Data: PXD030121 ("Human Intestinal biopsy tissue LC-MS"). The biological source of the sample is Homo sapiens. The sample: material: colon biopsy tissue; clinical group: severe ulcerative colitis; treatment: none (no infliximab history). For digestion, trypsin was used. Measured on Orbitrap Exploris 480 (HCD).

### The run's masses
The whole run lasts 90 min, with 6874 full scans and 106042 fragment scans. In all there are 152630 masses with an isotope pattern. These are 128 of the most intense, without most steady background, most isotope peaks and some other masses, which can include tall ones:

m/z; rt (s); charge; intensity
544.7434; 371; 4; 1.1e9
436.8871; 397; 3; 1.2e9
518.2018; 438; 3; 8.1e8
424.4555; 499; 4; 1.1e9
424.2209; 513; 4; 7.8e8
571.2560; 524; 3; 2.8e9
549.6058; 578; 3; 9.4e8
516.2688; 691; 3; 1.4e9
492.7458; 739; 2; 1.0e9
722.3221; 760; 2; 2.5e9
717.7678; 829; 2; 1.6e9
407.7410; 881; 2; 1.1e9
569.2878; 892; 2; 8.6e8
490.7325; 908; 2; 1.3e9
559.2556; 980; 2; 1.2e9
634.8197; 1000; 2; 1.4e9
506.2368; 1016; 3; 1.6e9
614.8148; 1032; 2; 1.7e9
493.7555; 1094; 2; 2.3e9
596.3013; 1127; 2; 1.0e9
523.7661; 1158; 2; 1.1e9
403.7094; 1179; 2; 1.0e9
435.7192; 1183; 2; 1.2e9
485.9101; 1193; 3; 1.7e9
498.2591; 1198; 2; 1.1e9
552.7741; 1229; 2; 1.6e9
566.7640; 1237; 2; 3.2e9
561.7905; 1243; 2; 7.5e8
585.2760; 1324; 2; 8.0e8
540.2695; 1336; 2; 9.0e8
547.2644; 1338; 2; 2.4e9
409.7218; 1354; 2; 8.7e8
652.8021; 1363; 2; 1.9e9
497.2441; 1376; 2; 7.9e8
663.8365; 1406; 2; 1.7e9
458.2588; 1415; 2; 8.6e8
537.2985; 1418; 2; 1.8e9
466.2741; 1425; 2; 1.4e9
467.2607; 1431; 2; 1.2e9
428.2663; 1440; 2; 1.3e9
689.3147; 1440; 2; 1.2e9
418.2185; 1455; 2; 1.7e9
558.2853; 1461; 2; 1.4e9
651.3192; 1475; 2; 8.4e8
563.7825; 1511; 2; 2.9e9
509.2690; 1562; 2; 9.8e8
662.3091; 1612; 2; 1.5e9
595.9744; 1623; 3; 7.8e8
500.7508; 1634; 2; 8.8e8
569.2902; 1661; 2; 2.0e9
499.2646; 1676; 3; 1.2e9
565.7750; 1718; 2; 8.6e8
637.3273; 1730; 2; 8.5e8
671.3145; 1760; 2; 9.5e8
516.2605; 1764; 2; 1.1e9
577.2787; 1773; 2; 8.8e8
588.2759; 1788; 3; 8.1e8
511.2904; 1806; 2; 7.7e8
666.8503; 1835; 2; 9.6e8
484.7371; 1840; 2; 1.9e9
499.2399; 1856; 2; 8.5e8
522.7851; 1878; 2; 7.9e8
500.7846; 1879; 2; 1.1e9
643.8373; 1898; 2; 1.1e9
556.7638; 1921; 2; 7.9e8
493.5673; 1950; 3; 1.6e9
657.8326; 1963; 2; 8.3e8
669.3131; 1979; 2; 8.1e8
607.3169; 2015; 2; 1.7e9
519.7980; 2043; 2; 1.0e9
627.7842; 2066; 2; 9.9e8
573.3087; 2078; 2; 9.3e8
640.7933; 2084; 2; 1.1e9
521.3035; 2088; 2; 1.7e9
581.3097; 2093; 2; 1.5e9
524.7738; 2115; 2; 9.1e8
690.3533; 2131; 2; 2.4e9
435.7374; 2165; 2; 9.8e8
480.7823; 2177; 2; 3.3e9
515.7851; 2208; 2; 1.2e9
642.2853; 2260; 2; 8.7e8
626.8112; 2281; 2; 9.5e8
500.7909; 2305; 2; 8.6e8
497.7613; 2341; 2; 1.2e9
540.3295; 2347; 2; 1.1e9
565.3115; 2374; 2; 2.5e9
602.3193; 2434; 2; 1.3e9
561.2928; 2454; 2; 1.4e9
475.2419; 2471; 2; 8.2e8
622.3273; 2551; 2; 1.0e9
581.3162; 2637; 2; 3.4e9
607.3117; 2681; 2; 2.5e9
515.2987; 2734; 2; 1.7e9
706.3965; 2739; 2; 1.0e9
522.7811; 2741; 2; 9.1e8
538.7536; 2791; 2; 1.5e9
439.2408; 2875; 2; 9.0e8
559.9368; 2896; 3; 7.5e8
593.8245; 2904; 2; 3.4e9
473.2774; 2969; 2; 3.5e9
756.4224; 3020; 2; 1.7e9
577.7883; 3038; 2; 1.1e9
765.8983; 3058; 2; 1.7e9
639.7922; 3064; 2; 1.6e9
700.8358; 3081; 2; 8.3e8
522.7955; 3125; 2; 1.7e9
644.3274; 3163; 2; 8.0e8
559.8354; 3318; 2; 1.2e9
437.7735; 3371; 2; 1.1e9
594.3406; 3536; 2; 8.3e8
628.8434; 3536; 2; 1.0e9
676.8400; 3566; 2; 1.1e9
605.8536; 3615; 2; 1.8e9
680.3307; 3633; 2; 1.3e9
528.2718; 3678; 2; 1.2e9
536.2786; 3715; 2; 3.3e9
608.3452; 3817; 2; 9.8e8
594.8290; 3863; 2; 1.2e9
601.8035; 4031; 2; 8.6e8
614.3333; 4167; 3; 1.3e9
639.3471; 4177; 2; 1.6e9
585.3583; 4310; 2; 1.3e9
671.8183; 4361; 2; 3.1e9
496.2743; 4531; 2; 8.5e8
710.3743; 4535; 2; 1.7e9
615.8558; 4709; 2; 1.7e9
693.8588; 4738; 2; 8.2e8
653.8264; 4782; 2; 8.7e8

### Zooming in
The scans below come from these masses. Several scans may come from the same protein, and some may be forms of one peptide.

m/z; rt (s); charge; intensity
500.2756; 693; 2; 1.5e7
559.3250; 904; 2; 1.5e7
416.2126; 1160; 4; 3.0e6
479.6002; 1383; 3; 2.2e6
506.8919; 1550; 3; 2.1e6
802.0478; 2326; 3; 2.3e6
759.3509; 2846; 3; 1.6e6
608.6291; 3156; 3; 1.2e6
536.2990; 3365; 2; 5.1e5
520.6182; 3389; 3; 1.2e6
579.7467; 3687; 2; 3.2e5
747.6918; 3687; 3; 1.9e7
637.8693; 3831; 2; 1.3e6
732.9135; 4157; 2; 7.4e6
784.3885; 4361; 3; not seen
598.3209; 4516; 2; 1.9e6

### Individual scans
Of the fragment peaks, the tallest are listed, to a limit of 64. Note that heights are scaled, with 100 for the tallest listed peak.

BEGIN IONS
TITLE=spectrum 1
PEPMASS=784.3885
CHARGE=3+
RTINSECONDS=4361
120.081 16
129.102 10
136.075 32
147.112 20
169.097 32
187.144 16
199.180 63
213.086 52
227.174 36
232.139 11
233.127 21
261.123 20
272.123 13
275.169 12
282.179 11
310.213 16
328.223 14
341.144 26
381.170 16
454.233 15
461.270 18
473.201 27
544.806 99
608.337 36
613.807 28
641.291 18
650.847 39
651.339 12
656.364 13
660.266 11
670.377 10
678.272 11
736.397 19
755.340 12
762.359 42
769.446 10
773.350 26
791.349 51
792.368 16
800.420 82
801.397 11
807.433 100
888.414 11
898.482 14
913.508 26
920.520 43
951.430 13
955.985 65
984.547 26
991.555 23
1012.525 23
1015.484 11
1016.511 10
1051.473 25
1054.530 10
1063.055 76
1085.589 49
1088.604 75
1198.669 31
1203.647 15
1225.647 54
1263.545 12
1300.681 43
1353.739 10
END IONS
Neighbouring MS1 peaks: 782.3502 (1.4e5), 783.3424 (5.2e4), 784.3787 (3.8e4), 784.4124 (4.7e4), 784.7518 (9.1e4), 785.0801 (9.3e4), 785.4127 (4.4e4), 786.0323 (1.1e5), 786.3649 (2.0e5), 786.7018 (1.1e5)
Labelled peaks: 120.081: Imm-F; 129.102: y1-H2O; 136.075: Imm-Y; 147.112: y1; 169.097: int PA; 213.086: int PD; 233.127: int PY-CO; 261.123: int PY; 272.123: int SSP; 275.169: y2; 282.179: int PAI; 341.144: int PQD; 461.270: y4; 473.201: int PYPD; 544.806: y10++; 608.337: y5; 641.291: int PYPDPA; 650.847: y12++; 660.266: b6-H2O; 678.272: b6; 736.397: y6; 773.350: b7-H2O; 791.349: b7; 807.433: y7; 888.414: b8; 920.520: y8; 991.555: y9; 1051.473: b9; 1088.604: y10; 1203.647: y11; 1263.545: b11; 1300.681: y12
Sequence: YSSPQDLPYPDPAIAQFSVQK
Assignment confidence: 0.99

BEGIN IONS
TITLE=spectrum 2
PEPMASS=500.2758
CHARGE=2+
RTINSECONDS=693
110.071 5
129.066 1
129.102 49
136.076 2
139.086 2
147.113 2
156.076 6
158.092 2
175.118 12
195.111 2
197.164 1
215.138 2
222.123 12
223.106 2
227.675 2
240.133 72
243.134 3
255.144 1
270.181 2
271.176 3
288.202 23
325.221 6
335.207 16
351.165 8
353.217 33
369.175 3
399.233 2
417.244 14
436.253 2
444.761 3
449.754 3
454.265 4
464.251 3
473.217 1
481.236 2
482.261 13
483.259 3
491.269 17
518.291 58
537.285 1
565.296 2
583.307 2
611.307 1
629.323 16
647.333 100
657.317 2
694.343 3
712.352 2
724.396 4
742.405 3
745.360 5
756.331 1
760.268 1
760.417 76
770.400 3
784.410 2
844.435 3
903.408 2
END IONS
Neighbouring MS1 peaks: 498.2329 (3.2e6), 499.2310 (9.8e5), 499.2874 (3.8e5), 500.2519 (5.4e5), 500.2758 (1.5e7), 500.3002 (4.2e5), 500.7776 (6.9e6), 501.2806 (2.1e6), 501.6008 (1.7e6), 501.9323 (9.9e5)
Labelled peaks: 158.092: y1-NH3; 175.118: y1; 215.138: int IE-CO; 222.123: b2-H2O; 223.106: b2-NH3; 240.133: b2; 243.134: int IE; 271.176: y2-NH3; 288.202: y2; 325.221: a3; 335.207: b3-H2O; 353.217: b3; 399.233: y3-H2O; 417.244: y3; 444.761: y7++; 454.265: a4; 464.251: b4-H2O; 482.261: b4; 491.269: prec-H2O++; 518.291: y4; 565.296: b5-H2O; 583.307: b5; 629.323: y5-H2O; 647.333: y5; 694.343: b6-H2O; 712.352: b6; 742.405: y6-H2O; 760.417: y6
Sequence: (pyro)-EKIETELR
Assignment confidence: 0.90

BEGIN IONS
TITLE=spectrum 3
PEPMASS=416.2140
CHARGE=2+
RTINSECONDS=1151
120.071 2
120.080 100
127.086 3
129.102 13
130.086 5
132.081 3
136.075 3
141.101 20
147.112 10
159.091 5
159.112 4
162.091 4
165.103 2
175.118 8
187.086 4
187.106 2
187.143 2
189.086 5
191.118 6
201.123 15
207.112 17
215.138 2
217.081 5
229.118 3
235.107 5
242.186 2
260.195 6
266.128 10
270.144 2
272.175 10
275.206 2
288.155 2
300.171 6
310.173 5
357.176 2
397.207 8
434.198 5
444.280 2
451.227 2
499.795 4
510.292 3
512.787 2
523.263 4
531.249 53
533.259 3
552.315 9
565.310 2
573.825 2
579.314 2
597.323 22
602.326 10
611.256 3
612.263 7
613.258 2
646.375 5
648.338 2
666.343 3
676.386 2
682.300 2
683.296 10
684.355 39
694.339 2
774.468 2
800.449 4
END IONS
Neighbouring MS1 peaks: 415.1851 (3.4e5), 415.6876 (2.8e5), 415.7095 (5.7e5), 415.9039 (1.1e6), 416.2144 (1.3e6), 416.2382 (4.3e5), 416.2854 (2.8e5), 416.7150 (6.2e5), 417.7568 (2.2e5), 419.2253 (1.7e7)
Labelled peaks: 120.080: Imm-F; 129.102: y1-H2O; 130.086: y1-NH3; 136.075: Imm-Y; 147.112: y1; 201.123: int SL; 207.112: a2; 235.107: b2; 270.144: int SSL-H2O; 288.155: int SSL; 310.173: y2; 397.207: y3; 510.292: y4; 579.314: y5-H2O; 597.323: y5; 666.343: y6-H2O; 684.355: y6
Sequence: FSSLSYK
Assignment confidence: 0.99

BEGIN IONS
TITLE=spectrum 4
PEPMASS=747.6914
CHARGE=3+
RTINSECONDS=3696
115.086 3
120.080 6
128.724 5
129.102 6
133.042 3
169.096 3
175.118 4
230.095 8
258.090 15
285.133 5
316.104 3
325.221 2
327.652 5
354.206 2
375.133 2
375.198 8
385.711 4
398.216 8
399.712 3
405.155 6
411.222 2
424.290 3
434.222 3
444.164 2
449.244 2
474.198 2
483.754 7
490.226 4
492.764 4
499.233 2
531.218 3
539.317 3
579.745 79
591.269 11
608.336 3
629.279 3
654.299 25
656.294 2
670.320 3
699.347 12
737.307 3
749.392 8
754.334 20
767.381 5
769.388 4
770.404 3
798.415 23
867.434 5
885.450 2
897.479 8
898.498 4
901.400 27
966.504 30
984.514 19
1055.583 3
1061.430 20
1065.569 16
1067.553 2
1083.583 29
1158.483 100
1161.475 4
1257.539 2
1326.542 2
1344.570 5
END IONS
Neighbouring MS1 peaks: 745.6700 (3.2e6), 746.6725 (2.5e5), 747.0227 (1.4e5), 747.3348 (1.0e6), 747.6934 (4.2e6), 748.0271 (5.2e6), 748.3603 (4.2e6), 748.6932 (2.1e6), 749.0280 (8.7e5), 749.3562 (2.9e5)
Labelled peaks: 120.080: Imm-F; 133.042: Imm-C(cam); 175.118: y1; 230.095: int PC(cam)-CO; 258.090: int PC(cam); 325.221: b3; 375.133: int VDC(cam); 375.198: y3; 399.712: b7++; 405.155: int PC(cam)F; 411.222: int PVVD; 424.290: b4; 449.244: b8++; 474.198: int VVDC(cam); 483.754: b9-H2O++; 490.226: y4; 492.764: b9++; 531.218: y8++; 539.317: b5; 579.745: y9++; 591.269: y5; 629.279: y10++; 670.320: int PVVDC(cam)V; 699.347: b6; 737.307: y6-NH3; 754.334: y6; 798.415: b7; 897.479: b8; 901.400: y7; 966.504: b9-H2O; 984.514: b9; 1055.583: a10; 1061.430: y8; 1065.569: b10-H2O; 1083.583: b10; 1158.483: y9; 1344.570: y11
Sequence: KPVVDC(cam)VVSVPC(cam)FYTDAER
Assignment confidence: 0.99

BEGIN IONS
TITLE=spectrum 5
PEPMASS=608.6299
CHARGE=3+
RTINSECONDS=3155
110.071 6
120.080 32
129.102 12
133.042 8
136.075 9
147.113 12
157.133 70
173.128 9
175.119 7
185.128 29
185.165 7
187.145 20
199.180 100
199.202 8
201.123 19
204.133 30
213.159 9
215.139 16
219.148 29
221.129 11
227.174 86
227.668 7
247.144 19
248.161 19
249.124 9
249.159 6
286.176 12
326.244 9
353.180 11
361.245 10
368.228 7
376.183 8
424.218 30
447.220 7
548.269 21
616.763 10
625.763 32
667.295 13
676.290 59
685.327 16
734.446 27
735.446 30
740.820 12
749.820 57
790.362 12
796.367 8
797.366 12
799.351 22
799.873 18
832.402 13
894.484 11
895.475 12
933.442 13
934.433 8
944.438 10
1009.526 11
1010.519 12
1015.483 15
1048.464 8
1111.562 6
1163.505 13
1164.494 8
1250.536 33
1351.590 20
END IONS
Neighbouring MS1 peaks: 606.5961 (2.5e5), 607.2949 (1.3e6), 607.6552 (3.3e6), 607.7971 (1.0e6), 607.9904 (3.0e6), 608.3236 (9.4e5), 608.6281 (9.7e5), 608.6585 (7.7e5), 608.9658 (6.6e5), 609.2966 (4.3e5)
Labelled peaks: 110.071: Imm-H; 120.080: Imm-F; 129.102: y1-H2O; 147.113: y1; 185.165: int LV-CO; 199.180: a2; 204.133: y2; 213.159: int LV; 219.148: int VF-CO; 221.129: int FT-CO; 227.174: b2; 247.144: int VF; 249.124: int FT; 326.244: b3; 376.183: y4; 447.220: y5; 548.269: y6; 616.763: y12-H2O++; 625.763: y12++; 667.295: y13-H2O++; 676.290: y13++; 685.327: y7; 740.820: y14-H2O++; 749.820: y14++; 790.362: y15-H2O++; 799.351: y15++; 832.402: y8; 933.442: y9; 1048.464: y10; 1163.505: y11; 1250.536: y12; 1351.590: y13
Sequence: LLVFTSDDTFHTAGDGK
Assignment confidence: 0.99

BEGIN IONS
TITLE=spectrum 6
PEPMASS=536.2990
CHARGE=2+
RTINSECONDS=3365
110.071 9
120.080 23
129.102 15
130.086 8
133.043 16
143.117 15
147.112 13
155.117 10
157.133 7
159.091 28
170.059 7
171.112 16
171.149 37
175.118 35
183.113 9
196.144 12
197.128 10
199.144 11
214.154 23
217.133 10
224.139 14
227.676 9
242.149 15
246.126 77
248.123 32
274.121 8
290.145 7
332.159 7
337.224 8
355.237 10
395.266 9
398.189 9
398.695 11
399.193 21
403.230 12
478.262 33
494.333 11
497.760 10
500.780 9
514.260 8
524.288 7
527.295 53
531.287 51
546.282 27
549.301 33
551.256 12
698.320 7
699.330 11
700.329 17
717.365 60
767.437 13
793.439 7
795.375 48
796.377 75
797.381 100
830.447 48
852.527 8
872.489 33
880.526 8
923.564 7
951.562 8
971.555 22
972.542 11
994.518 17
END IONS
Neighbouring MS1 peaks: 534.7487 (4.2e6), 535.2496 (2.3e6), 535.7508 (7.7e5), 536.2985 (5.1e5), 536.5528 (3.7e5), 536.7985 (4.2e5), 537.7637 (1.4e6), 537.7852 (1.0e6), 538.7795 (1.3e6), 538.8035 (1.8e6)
Labelled peaks: 159.091: Imm-W; 175.118: y1; 214.154: a2; 224.139: b2-H2O; 242.149: b2; 290.145: y2; 337.224: b3-H2O; 355.237: b3; 403.230: y3; 514.260: y4-NH3; 524.288: b4-NH3; 527.295: prec-H2O++; 531.287: y4; 717.365: y5; 830.447: y6
Sequence: QLLWQIDR
Assignment confidence: 0.99

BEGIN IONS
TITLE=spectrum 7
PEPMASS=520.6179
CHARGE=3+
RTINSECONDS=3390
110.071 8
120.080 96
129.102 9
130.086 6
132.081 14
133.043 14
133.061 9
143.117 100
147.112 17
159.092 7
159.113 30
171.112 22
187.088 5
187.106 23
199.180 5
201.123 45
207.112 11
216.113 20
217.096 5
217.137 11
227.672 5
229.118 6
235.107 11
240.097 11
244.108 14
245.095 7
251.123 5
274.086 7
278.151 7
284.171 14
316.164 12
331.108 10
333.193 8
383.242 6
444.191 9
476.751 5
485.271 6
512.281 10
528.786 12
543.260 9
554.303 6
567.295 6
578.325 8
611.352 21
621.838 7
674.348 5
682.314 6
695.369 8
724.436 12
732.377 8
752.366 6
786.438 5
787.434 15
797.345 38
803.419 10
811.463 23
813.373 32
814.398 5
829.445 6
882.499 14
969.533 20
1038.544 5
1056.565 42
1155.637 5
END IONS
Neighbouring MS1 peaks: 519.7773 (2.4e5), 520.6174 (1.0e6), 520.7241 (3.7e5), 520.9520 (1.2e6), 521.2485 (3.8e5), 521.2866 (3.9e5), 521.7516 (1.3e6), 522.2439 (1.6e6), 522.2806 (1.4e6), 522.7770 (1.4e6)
Labelled peaks: 110.071: Imm-H; 120.080: Imm-F; 129.102: y1-H2O; 130.086: y1-NH3; 143.117: a2; 147.112: y1; 159.113: int SV-CO; 171.112: b2; 187.106: int SV; 201.123: int SL; 207.112: int FS-CO; 217.096: int FS-H2O; 229.118: int VE; 235.107: int FS; 284.171: y2; 383.242: y3; 476.751: y9-NH3++; 485.271: y9++; 512.281: y4; 528.786: y10++; 578.325: y11++; 611.352: y5; 621.838: y12++; 695.369: y13++; 724.436: y6; 811.463: y7; 882.499: y8; 969.533: y9; 1038.544: y10-H2O; 1056.565: y10; 1155.637: y11
Sequence: GIFSVSSASLVEVHK
Assignment confidence: 0.99

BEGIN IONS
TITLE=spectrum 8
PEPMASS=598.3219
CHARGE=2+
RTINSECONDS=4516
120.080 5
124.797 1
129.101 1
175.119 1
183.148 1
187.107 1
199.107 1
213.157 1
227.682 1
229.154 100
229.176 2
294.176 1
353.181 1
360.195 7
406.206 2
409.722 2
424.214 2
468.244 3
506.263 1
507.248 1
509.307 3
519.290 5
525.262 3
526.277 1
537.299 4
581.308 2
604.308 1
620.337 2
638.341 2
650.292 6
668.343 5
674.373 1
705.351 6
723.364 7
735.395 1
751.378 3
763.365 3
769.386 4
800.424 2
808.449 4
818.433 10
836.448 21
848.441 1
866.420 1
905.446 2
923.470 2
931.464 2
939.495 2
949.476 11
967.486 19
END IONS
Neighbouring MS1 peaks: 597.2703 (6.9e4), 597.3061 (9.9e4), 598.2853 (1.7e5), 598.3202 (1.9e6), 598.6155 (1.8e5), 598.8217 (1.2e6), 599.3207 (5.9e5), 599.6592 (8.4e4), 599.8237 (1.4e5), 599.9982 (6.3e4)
Labelled peaks: 199.107: b2; 229.154: y2; 360.195: y3; 468.244: b5; 525.262: b6; 537.299: int PAGPTI; 604.308: b7-H2O; 705.351: b8-H2O; 723.364: b8; 808.449: a9; 818.433: b9-H2O; 836.448: b9; 939.495: a10; 949.476: b10-H2O; 967.486: b10
Sequence: TPTPAGPTIMPL
Assignment confidence: 0.99

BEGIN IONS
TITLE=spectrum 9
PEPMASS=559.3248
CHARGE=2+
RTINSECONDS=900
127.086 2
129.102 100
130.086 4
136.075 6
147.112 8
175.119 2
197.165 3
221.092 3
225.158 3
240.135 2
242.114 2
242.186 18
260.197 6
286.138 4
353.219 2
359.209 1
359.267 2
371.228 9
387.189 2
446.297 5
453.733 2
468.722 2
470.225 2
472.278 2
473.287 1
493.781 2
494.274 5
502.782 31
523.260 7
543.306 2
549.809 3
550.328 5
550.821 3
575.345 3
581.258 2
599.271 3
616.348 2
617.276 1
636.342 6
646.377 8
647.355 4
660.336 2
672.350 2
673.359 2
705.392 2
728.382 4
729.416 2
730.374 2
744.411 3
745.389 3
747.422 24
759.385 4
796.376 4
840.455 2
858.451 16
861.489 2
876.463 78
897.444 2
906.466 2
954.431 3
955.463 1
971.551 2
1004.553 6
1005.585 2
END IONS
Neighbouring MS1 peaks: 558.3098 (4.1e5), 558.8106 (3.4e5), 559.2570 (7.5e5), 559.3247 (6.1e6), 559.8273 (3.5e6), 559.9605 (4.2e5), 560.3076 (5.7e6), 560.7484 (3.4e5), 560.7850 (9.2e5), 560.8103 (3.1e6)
Labelled peaks: 129.102: y1-H2O; 130.086: y1-NH3; 147.112: y1; 225.158: b2-NH3; 242.186: b2; 260.197: y2; 353.219: b3-H2O; 359.267: y3; 371.228: b3; 387.189: int AESV; 446.297: y4; 472.278: b4; 493.781: y9-H2O++; 494.274: y9-NH3++; 502.782: y9++; 543.306: b5; 550.328: prec-H2O++; 550.821: prec-NH3++; 575.345: y5; 646.377: y6; 672.350: b6; 729.416: y7-H2O; 747.422: y7; 759.385: b7; 840.455: b8-H2O; 858.451: b8; 876.463: y8; 971.551: b9; 1004.553: y9
Sequence: LKETAESVLK
Assignment confidence: 0.99

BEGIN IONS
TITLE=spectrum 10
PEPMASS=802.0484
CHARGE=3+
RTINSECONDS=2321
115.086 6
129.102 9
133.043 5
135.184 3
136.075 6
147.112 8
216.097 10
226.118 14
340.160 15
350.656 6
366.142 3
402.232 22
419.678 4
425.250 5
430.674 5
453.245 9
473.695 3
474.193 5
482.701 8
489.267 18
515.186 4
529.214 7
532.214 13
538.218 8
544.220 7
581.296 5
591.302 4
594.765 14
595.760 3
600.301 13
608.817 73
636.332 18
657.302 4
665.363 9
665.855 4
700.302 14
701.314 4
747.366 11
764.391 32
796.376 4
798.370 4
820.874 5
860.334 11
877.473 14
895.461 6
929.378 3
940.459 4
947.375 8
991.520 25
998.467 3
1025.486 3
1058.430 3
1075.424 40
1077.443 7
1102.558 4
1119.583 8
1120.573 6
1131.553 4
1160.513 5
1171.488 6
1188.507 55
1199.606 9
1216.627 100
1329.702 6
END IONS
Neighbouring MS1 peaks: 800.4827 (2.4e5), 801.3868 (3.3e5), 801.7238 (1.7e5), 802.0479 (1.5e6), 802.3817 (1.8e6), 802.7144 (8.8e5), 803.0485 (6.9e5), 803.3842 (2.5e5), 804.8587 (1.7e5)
Labelled peaks: 129.102: y1-H2O; 133.043: Imm-C(cam); 147.112: y1; 216.097: int SQ; 226.118: int PQ; 340.160: int PQN; 350.656: b6++; 402.232: y4; 430.674: b7++; 453.245: int LPQN; 474.193: b8++; 489.267: y5; 515.186: b4-NH3; 529.214: b9-H2O++; 532.214: b4; 538.218: b9++; 544.220: int PAC(cam)SQ; 594.765: b10++; 600.301: y11-NH3++; 608.817: y11++; 636.332: y6; 657.302: int PAC(cam)SQL; 665.363: y12++; 700.302: b6; 747.366: y7-NH3; 764.391: y7; 796.376: prec-NH3+++; 820.874: b14++; 860.334: b7; 877.473: y8; 947.375: b8; 991.520: y9; 1075.424: b9; 1102.558: y10-NH3; 1119.583: y10; 1160.513: a10; 1171.488: b10-NH3; 1188.507: b10; 1199.606: y11-NH3; 1216.627: y11; 1329.702: y12
Sequence: KENC(cam)PAC(cam)SQLPQNIQFSPSAK
Assignment confidence: 0.99

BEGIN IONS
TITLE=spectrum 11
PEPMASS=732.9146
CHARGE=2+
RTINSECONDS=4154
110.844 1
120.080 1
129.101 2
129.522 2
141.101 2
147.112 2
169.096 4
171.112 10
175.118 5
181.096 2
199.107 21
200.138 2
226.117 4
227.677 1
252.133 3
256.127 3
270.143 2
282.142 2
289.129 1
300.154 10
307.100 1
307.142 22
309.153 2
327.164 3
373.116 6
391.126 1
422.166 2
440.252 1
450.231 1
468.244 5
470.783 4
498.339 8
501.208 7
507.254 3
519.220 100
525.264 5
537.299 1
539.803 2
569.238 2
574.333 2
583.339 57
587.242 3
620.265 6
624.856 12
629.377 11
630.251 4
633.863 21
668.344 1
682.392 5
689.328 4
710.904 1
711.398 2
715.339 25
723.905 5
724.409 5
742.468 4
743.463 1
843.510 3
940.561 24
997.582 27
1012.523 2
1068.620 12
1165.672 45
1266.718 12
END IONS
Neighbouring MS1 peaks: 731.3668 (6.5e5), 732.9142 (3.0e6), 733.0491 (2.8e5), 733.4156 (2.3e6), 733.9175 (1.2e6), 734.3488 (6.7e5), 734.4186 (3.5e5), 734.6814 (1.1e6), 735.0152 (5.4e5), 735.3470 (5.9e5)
Compared with scan 8, this peptide measures about 269.19 Da heavier. The peaks in common include that scan's b2, b5 and b6. Shifted by that mass: scan 8's y2 to 498.339 (y4 here), y3 to 629.377 (y5 here).
Labelled peaks: 141.101: int PA-CO; 169.096: int PA; 171.112: a2; 175.118: y1; 181.096: b2-H2O; 199.107: b2; 226.117: int PAG; 252.133: int TPA-H2O; 256.127: int GPT; 270.143: int TPA; 282.142: b3-H2O; 300.154: b3; 327.164: int TPAG; 440.252: a5; 450.231: b5-H2O; 468.244: b5; 470.783: y8++; 498.339: y4; 507.254: b6-H2O; 525.264: b6; 537.299: int PAGPTI; 574.333: y11-H2O++; 583.339: y11++; 624.856: y12-H2O++; 629.377: y5; 633.863: y12++; 682.392: y13++; 723.905: prec-H2O++; 724.409: prec-H2O++ M+1; 742.468: y6; 843.510: y7; 940.561: y8; 997.582: y9; 1068.620: y10; 1165.672: y11; 1266.718: y12
Sequence: TPTPAGPTIMPLIR
Assignment confidence: 0.99

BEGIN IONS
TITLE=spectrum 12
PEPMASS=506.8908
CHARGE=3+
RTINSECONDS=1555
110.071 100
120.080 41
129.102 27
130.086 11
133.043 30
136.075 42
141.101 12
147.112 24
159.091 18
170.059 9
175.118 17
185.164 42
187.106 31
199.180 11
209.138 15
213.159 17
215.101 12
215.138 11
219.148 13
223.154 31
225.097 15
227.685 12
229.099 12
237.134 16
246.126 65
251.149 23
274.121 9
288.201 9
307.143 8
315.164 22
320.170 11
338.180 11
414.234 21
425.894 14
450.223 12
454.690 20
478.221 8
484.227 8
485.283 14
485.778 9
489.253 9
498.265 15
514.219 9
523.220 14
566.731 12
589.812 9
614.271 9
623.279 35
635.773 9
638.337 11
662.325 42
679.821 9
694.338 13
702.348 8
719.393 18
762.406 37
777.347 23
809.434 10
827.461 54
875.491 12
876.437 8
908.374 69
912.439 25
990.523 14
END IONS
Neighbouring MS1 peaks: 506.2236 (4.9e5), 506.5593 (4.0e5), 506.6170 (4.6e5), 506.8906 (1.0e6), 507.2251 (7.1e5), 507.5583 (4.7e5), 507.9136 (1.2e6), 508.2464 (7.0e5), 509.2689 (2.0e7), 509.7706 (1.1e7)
Labelled peaks: 110.071: Imm-H; 129.102: y1-H2O; 130.086: y1-NH3; 133.043: a1; 147.112: y1; 159.091: Imm-W; 246.126: a2; 274.121: b2; 307.143: y2; 320.170: int LSH-H2O; 338.180: int LSH; 454.690: y7++; 514.219: y8-H2O++; 523.220: y8++; 566.731: y9++; 614.271: y10-H2O++; 623.279: y10++; 679.821: y11++; 908.374: y7
Sequence: C(cam)ILSHPSC(cam)AWC(cam)K
Assignment confidence: 0.99

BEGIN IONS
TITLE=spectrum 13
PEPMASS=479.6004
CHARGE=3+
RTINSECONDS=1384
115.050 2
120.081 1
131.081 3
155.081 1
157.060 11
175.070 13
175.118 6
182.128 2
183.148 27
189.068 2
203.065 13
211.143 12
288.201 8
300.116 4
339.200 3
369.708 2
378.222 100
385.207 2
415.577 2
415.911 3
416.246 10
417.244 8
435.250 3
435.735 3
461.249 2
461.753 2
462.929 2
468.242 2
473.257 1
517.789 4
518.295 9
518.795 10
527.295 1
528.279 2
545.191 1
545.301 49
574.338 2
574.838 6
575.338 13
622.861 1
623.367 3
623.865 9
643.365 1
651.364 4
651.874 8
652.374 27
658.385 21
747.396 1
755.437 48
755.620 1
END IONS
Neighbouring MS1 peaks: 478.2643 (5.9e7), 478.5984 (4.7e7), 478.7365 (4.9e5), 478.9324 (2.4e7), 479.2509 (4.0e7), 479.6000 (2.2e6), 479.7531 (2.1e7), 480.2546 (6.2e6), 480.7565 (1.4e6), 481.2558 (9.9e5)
Labelled peaks: 175.118: y1; 288.201: y2; 369.708: b7-NH3++; 378.222: b7++; 417.244: y3; 527.295: y4-H2O; 528.279: y4-NH3; 545.301: b5; 658.385: b6; 755.437: b7
Sequence: STKDLLPHQELR
Assignment confidence: 0.65

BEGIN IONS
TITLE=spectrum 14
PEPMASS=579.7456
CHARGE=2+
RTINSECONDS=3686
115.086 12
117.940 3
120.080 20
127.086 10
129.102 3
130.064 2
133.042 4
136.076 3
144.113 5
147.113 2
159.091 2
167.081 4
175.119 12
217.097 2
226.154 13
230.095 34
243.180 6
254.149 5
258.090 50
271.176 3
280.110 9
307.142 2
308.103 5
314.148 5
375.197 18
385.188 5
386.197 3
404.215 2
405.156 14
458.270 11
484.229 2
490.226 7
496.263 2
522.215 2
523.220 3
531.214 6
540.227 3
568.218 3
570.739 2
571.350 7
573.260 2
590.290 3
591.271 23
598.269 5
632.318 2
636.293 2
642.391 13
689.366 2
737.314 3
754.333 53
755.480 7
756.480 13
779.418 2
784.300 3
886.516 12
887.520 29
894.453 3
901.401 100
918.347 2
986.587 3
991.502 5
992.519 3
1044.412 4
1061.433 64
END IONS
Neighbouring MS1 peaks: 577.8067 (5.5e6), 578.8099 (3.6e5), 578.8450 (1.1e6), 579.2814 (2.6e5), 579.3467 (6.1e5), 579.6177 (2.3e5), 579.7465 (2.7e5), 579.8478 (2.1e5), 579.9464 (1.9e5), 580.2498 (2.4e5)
Against scan 4, this peptide measures about 1082.58 Da lighter. The two peak together, so the shorter may have broken off the longer in the ion source. Recurring here: scan 4's y1, y3, y4, y5, y6, y7, y8 and y8++.
Labelled peaks: 120.080: Imm-F; 133.042: Imm-C(cam); 136.076: Imm-Y; 175.119: y1; 230.095: a2; 258.090: b2; 280.110: int C(cam)F-CO; 308.103: int C(cam)F; 375.197: y3; 405.156: b3; 490.226: y4; 522.215: y8-H2O++; 531.214: y8++; 540.227: a4; 568.218: b4; 570.739: prec-H2O++; 573.260: y5-H2O; 591.271: y5; 737.314: y6-NH3; 754.333: y6; 784.300: b6; 901.401: y7; 1044.412: y8-NH3; 1061.433: y8
Sequence: PC(cam)FYTDAER
Assignment confidence: 0.99

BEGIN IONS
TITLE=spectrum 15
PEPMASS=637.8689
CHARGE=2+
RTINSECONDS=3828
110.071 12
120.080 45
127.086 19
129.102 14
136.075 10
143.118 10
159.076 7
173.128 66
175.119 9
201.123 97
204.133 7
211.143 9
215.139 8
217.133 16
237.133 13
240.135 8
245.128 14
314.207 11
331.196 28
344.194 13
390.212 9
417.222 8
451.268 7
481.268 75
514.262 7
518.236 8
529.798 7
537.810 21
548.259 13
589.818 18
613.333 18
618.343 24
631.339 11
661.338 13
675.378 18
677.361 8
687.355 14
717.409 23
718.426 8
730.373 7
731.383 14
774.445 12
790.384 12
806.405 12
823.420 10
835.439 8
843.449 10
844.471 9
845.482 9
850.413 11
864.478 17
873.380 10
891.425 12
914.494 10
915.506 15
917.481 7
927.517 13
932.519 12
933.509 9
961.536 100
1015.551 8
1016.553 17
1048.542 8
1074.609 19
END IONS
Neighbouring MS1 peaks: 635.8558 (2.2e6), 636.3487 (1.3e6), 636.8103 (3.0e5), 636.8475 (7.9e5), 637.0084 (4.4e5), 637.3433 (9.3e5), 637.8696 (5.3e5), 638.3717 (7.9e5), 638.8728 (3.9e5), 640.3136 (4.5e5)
Labelled peaks: 120.080: Imm-F; 129.102: y1-H2O; 173.128: a2; 201.123: b2; 211.143: int LP; 217.133: int PF-CO; 245.128: int PF; 314.207: b3; 331.196: y3; 344.194: int PFV; 481.268: y9++; 537.810: y10++; 618.343: y6; 631.339: int PFVSTV; 717.409: y7; 845.482: b8; 864.478: y8; 961.536: y9; 1074.609: y10
Sequence: TVLPFVSTVPSK
Assignment confidence: 0.99

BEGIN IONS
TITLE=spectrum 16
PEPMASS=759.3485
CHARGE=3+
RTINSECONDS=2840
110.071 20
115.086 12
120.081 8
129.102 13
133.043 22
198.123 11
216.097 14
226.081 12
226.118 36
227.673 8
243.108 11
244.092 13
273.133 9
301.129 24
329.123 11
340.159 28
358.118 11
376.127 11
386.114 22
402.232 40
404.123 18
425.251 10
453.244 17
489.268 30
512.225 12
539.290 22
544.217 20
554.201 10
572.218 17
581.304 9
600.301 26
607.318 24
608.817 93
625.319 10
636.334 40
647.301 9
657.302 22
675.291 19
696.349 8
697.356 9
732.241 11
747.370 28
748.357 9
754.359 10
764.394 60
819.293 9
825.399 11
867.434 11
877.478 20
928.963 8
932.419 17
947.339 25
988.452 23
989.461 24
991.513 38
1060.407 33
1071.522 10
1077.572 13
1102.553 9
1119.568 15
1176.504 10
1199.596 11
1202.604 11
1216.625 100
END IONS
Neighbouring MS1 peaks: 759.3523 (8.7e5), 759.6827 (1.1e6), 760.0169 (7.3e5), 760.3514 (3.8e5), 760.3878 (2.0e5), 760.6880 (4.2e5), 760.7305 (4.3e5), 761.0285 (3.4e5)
Relative to scan 10, this peptide measures about 128.10 Da lighter. Shared peaks include that scan's y5, y6, y7, y8, y9, y10, y11 and y11++. Shifted by that mass: that scan's b4 to 404.123 (b3 here), b7 to 732.241 (b6 here), b9 to 947.339 (b8 here), b10 to 1060.407 (b9 here).
Labelled peaks: 120.081: Imm-F; 129.102: y1-H2O; 133.043: Imm-C(cam); 198.123: int PQ-CO; 216.097: a2; 226.081: b2-H2O; 226.118: int PQ; 243.108: int QN; 244.092: b2; 340.159: int PQN; 376.127: a3; 386.114: b3-H2O; 402.232: y4; 404.123: b3; 453.244: int LPQN; 489.268: y5; 544.217: a5; 554.201: b5-H2O; 572.218: b5; 581.304: int PQNIQ; 600.301: y11-NH3++; 608.817: y11++; 636.334: y6; 657.302: int PAC(cam)SQL; 732.241: b6; 747.370: y7-NH3; 764.394: y7; 877.478: y8; 947.339: b8; 991.513: y9; 1060.407: b9; 1102.553: y10-NH3; 1119.568: y10; 1199.596: y11-NH3; 1216.625: y11
Sequence: ENC(cam)PAC(cam)SQLPQNIQFSPSAK
Assignment confidence: 0.99

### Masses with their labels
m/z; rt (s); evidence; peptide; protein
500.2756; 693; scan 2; (pyro)-EKIETELR; YWHAZ
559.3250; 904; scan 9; LKETAESVLK; HSPA4
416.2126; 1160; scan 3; FSSLSYK; PAG1
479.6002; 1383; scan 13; STKDLLPHQELR (uncertain); TRIP4, if the peptide is right
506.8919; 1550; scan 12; C(cam)ILSHPSC(cam)AWC(cam)K; ITGB7
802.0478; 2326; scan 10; KENC(cam)PAC(cam)SQLPQNIQFSPSAK; UBA3
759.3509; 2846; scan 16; ENC(cam)PAC(cam)SQLPQNIQFSPSAK; UBA3
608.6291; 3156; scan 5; LLVFTSDDTFHTAGDGK; ITGB7
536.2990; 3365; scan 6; QLLWQIDR; HSPA4
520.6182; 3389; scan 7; GIFSVSSASLVEVHK; HSPA4
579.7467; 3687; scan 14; PC(cam)FYTDAER; HSPA4
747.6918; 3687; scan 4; KPVVDC(cam)VVSVPC(cam)FYTDAER; HSPA4
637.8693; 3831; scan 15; TVLPFVSTVPSK; ITGB7
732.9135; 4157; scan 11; TPTPAGPTIMPLIR; QKI
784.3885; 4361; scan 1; YSSPQDLPYPDPAIAQFSVQK; HSPA4
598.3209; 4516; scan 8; TPTPAGPTIMPL; QKI

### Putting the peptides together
- Scans 1, 4, 6, 7, 9 and 14: 6 peptides of Heat shock 70 kDa protein 4 (HSPA4, P34932). These scans cover residues 125-153, 446-466, 488-502 and 584-591 of its 840 residues.
- Scans 5, 12 and 15: 3 peptides of Integrin beta-7 (ITGB7, P26010). These scans cover residues 54-65, 200-211 and 283-299 of its 798 residues.
- Scans 8 and 11: 2 peptides of KH domain-containing RNA-binding protein QKI (QKI, Q96PU8). These scans cover residues 243-256 of its 341 residues.
- Scans 10 and 16: 2 peptides of NEDD8-activating enzyme E1 catalytic subunit (UBA3, Q8TBC4). These scans cover residues 361-381 of its 463 residues.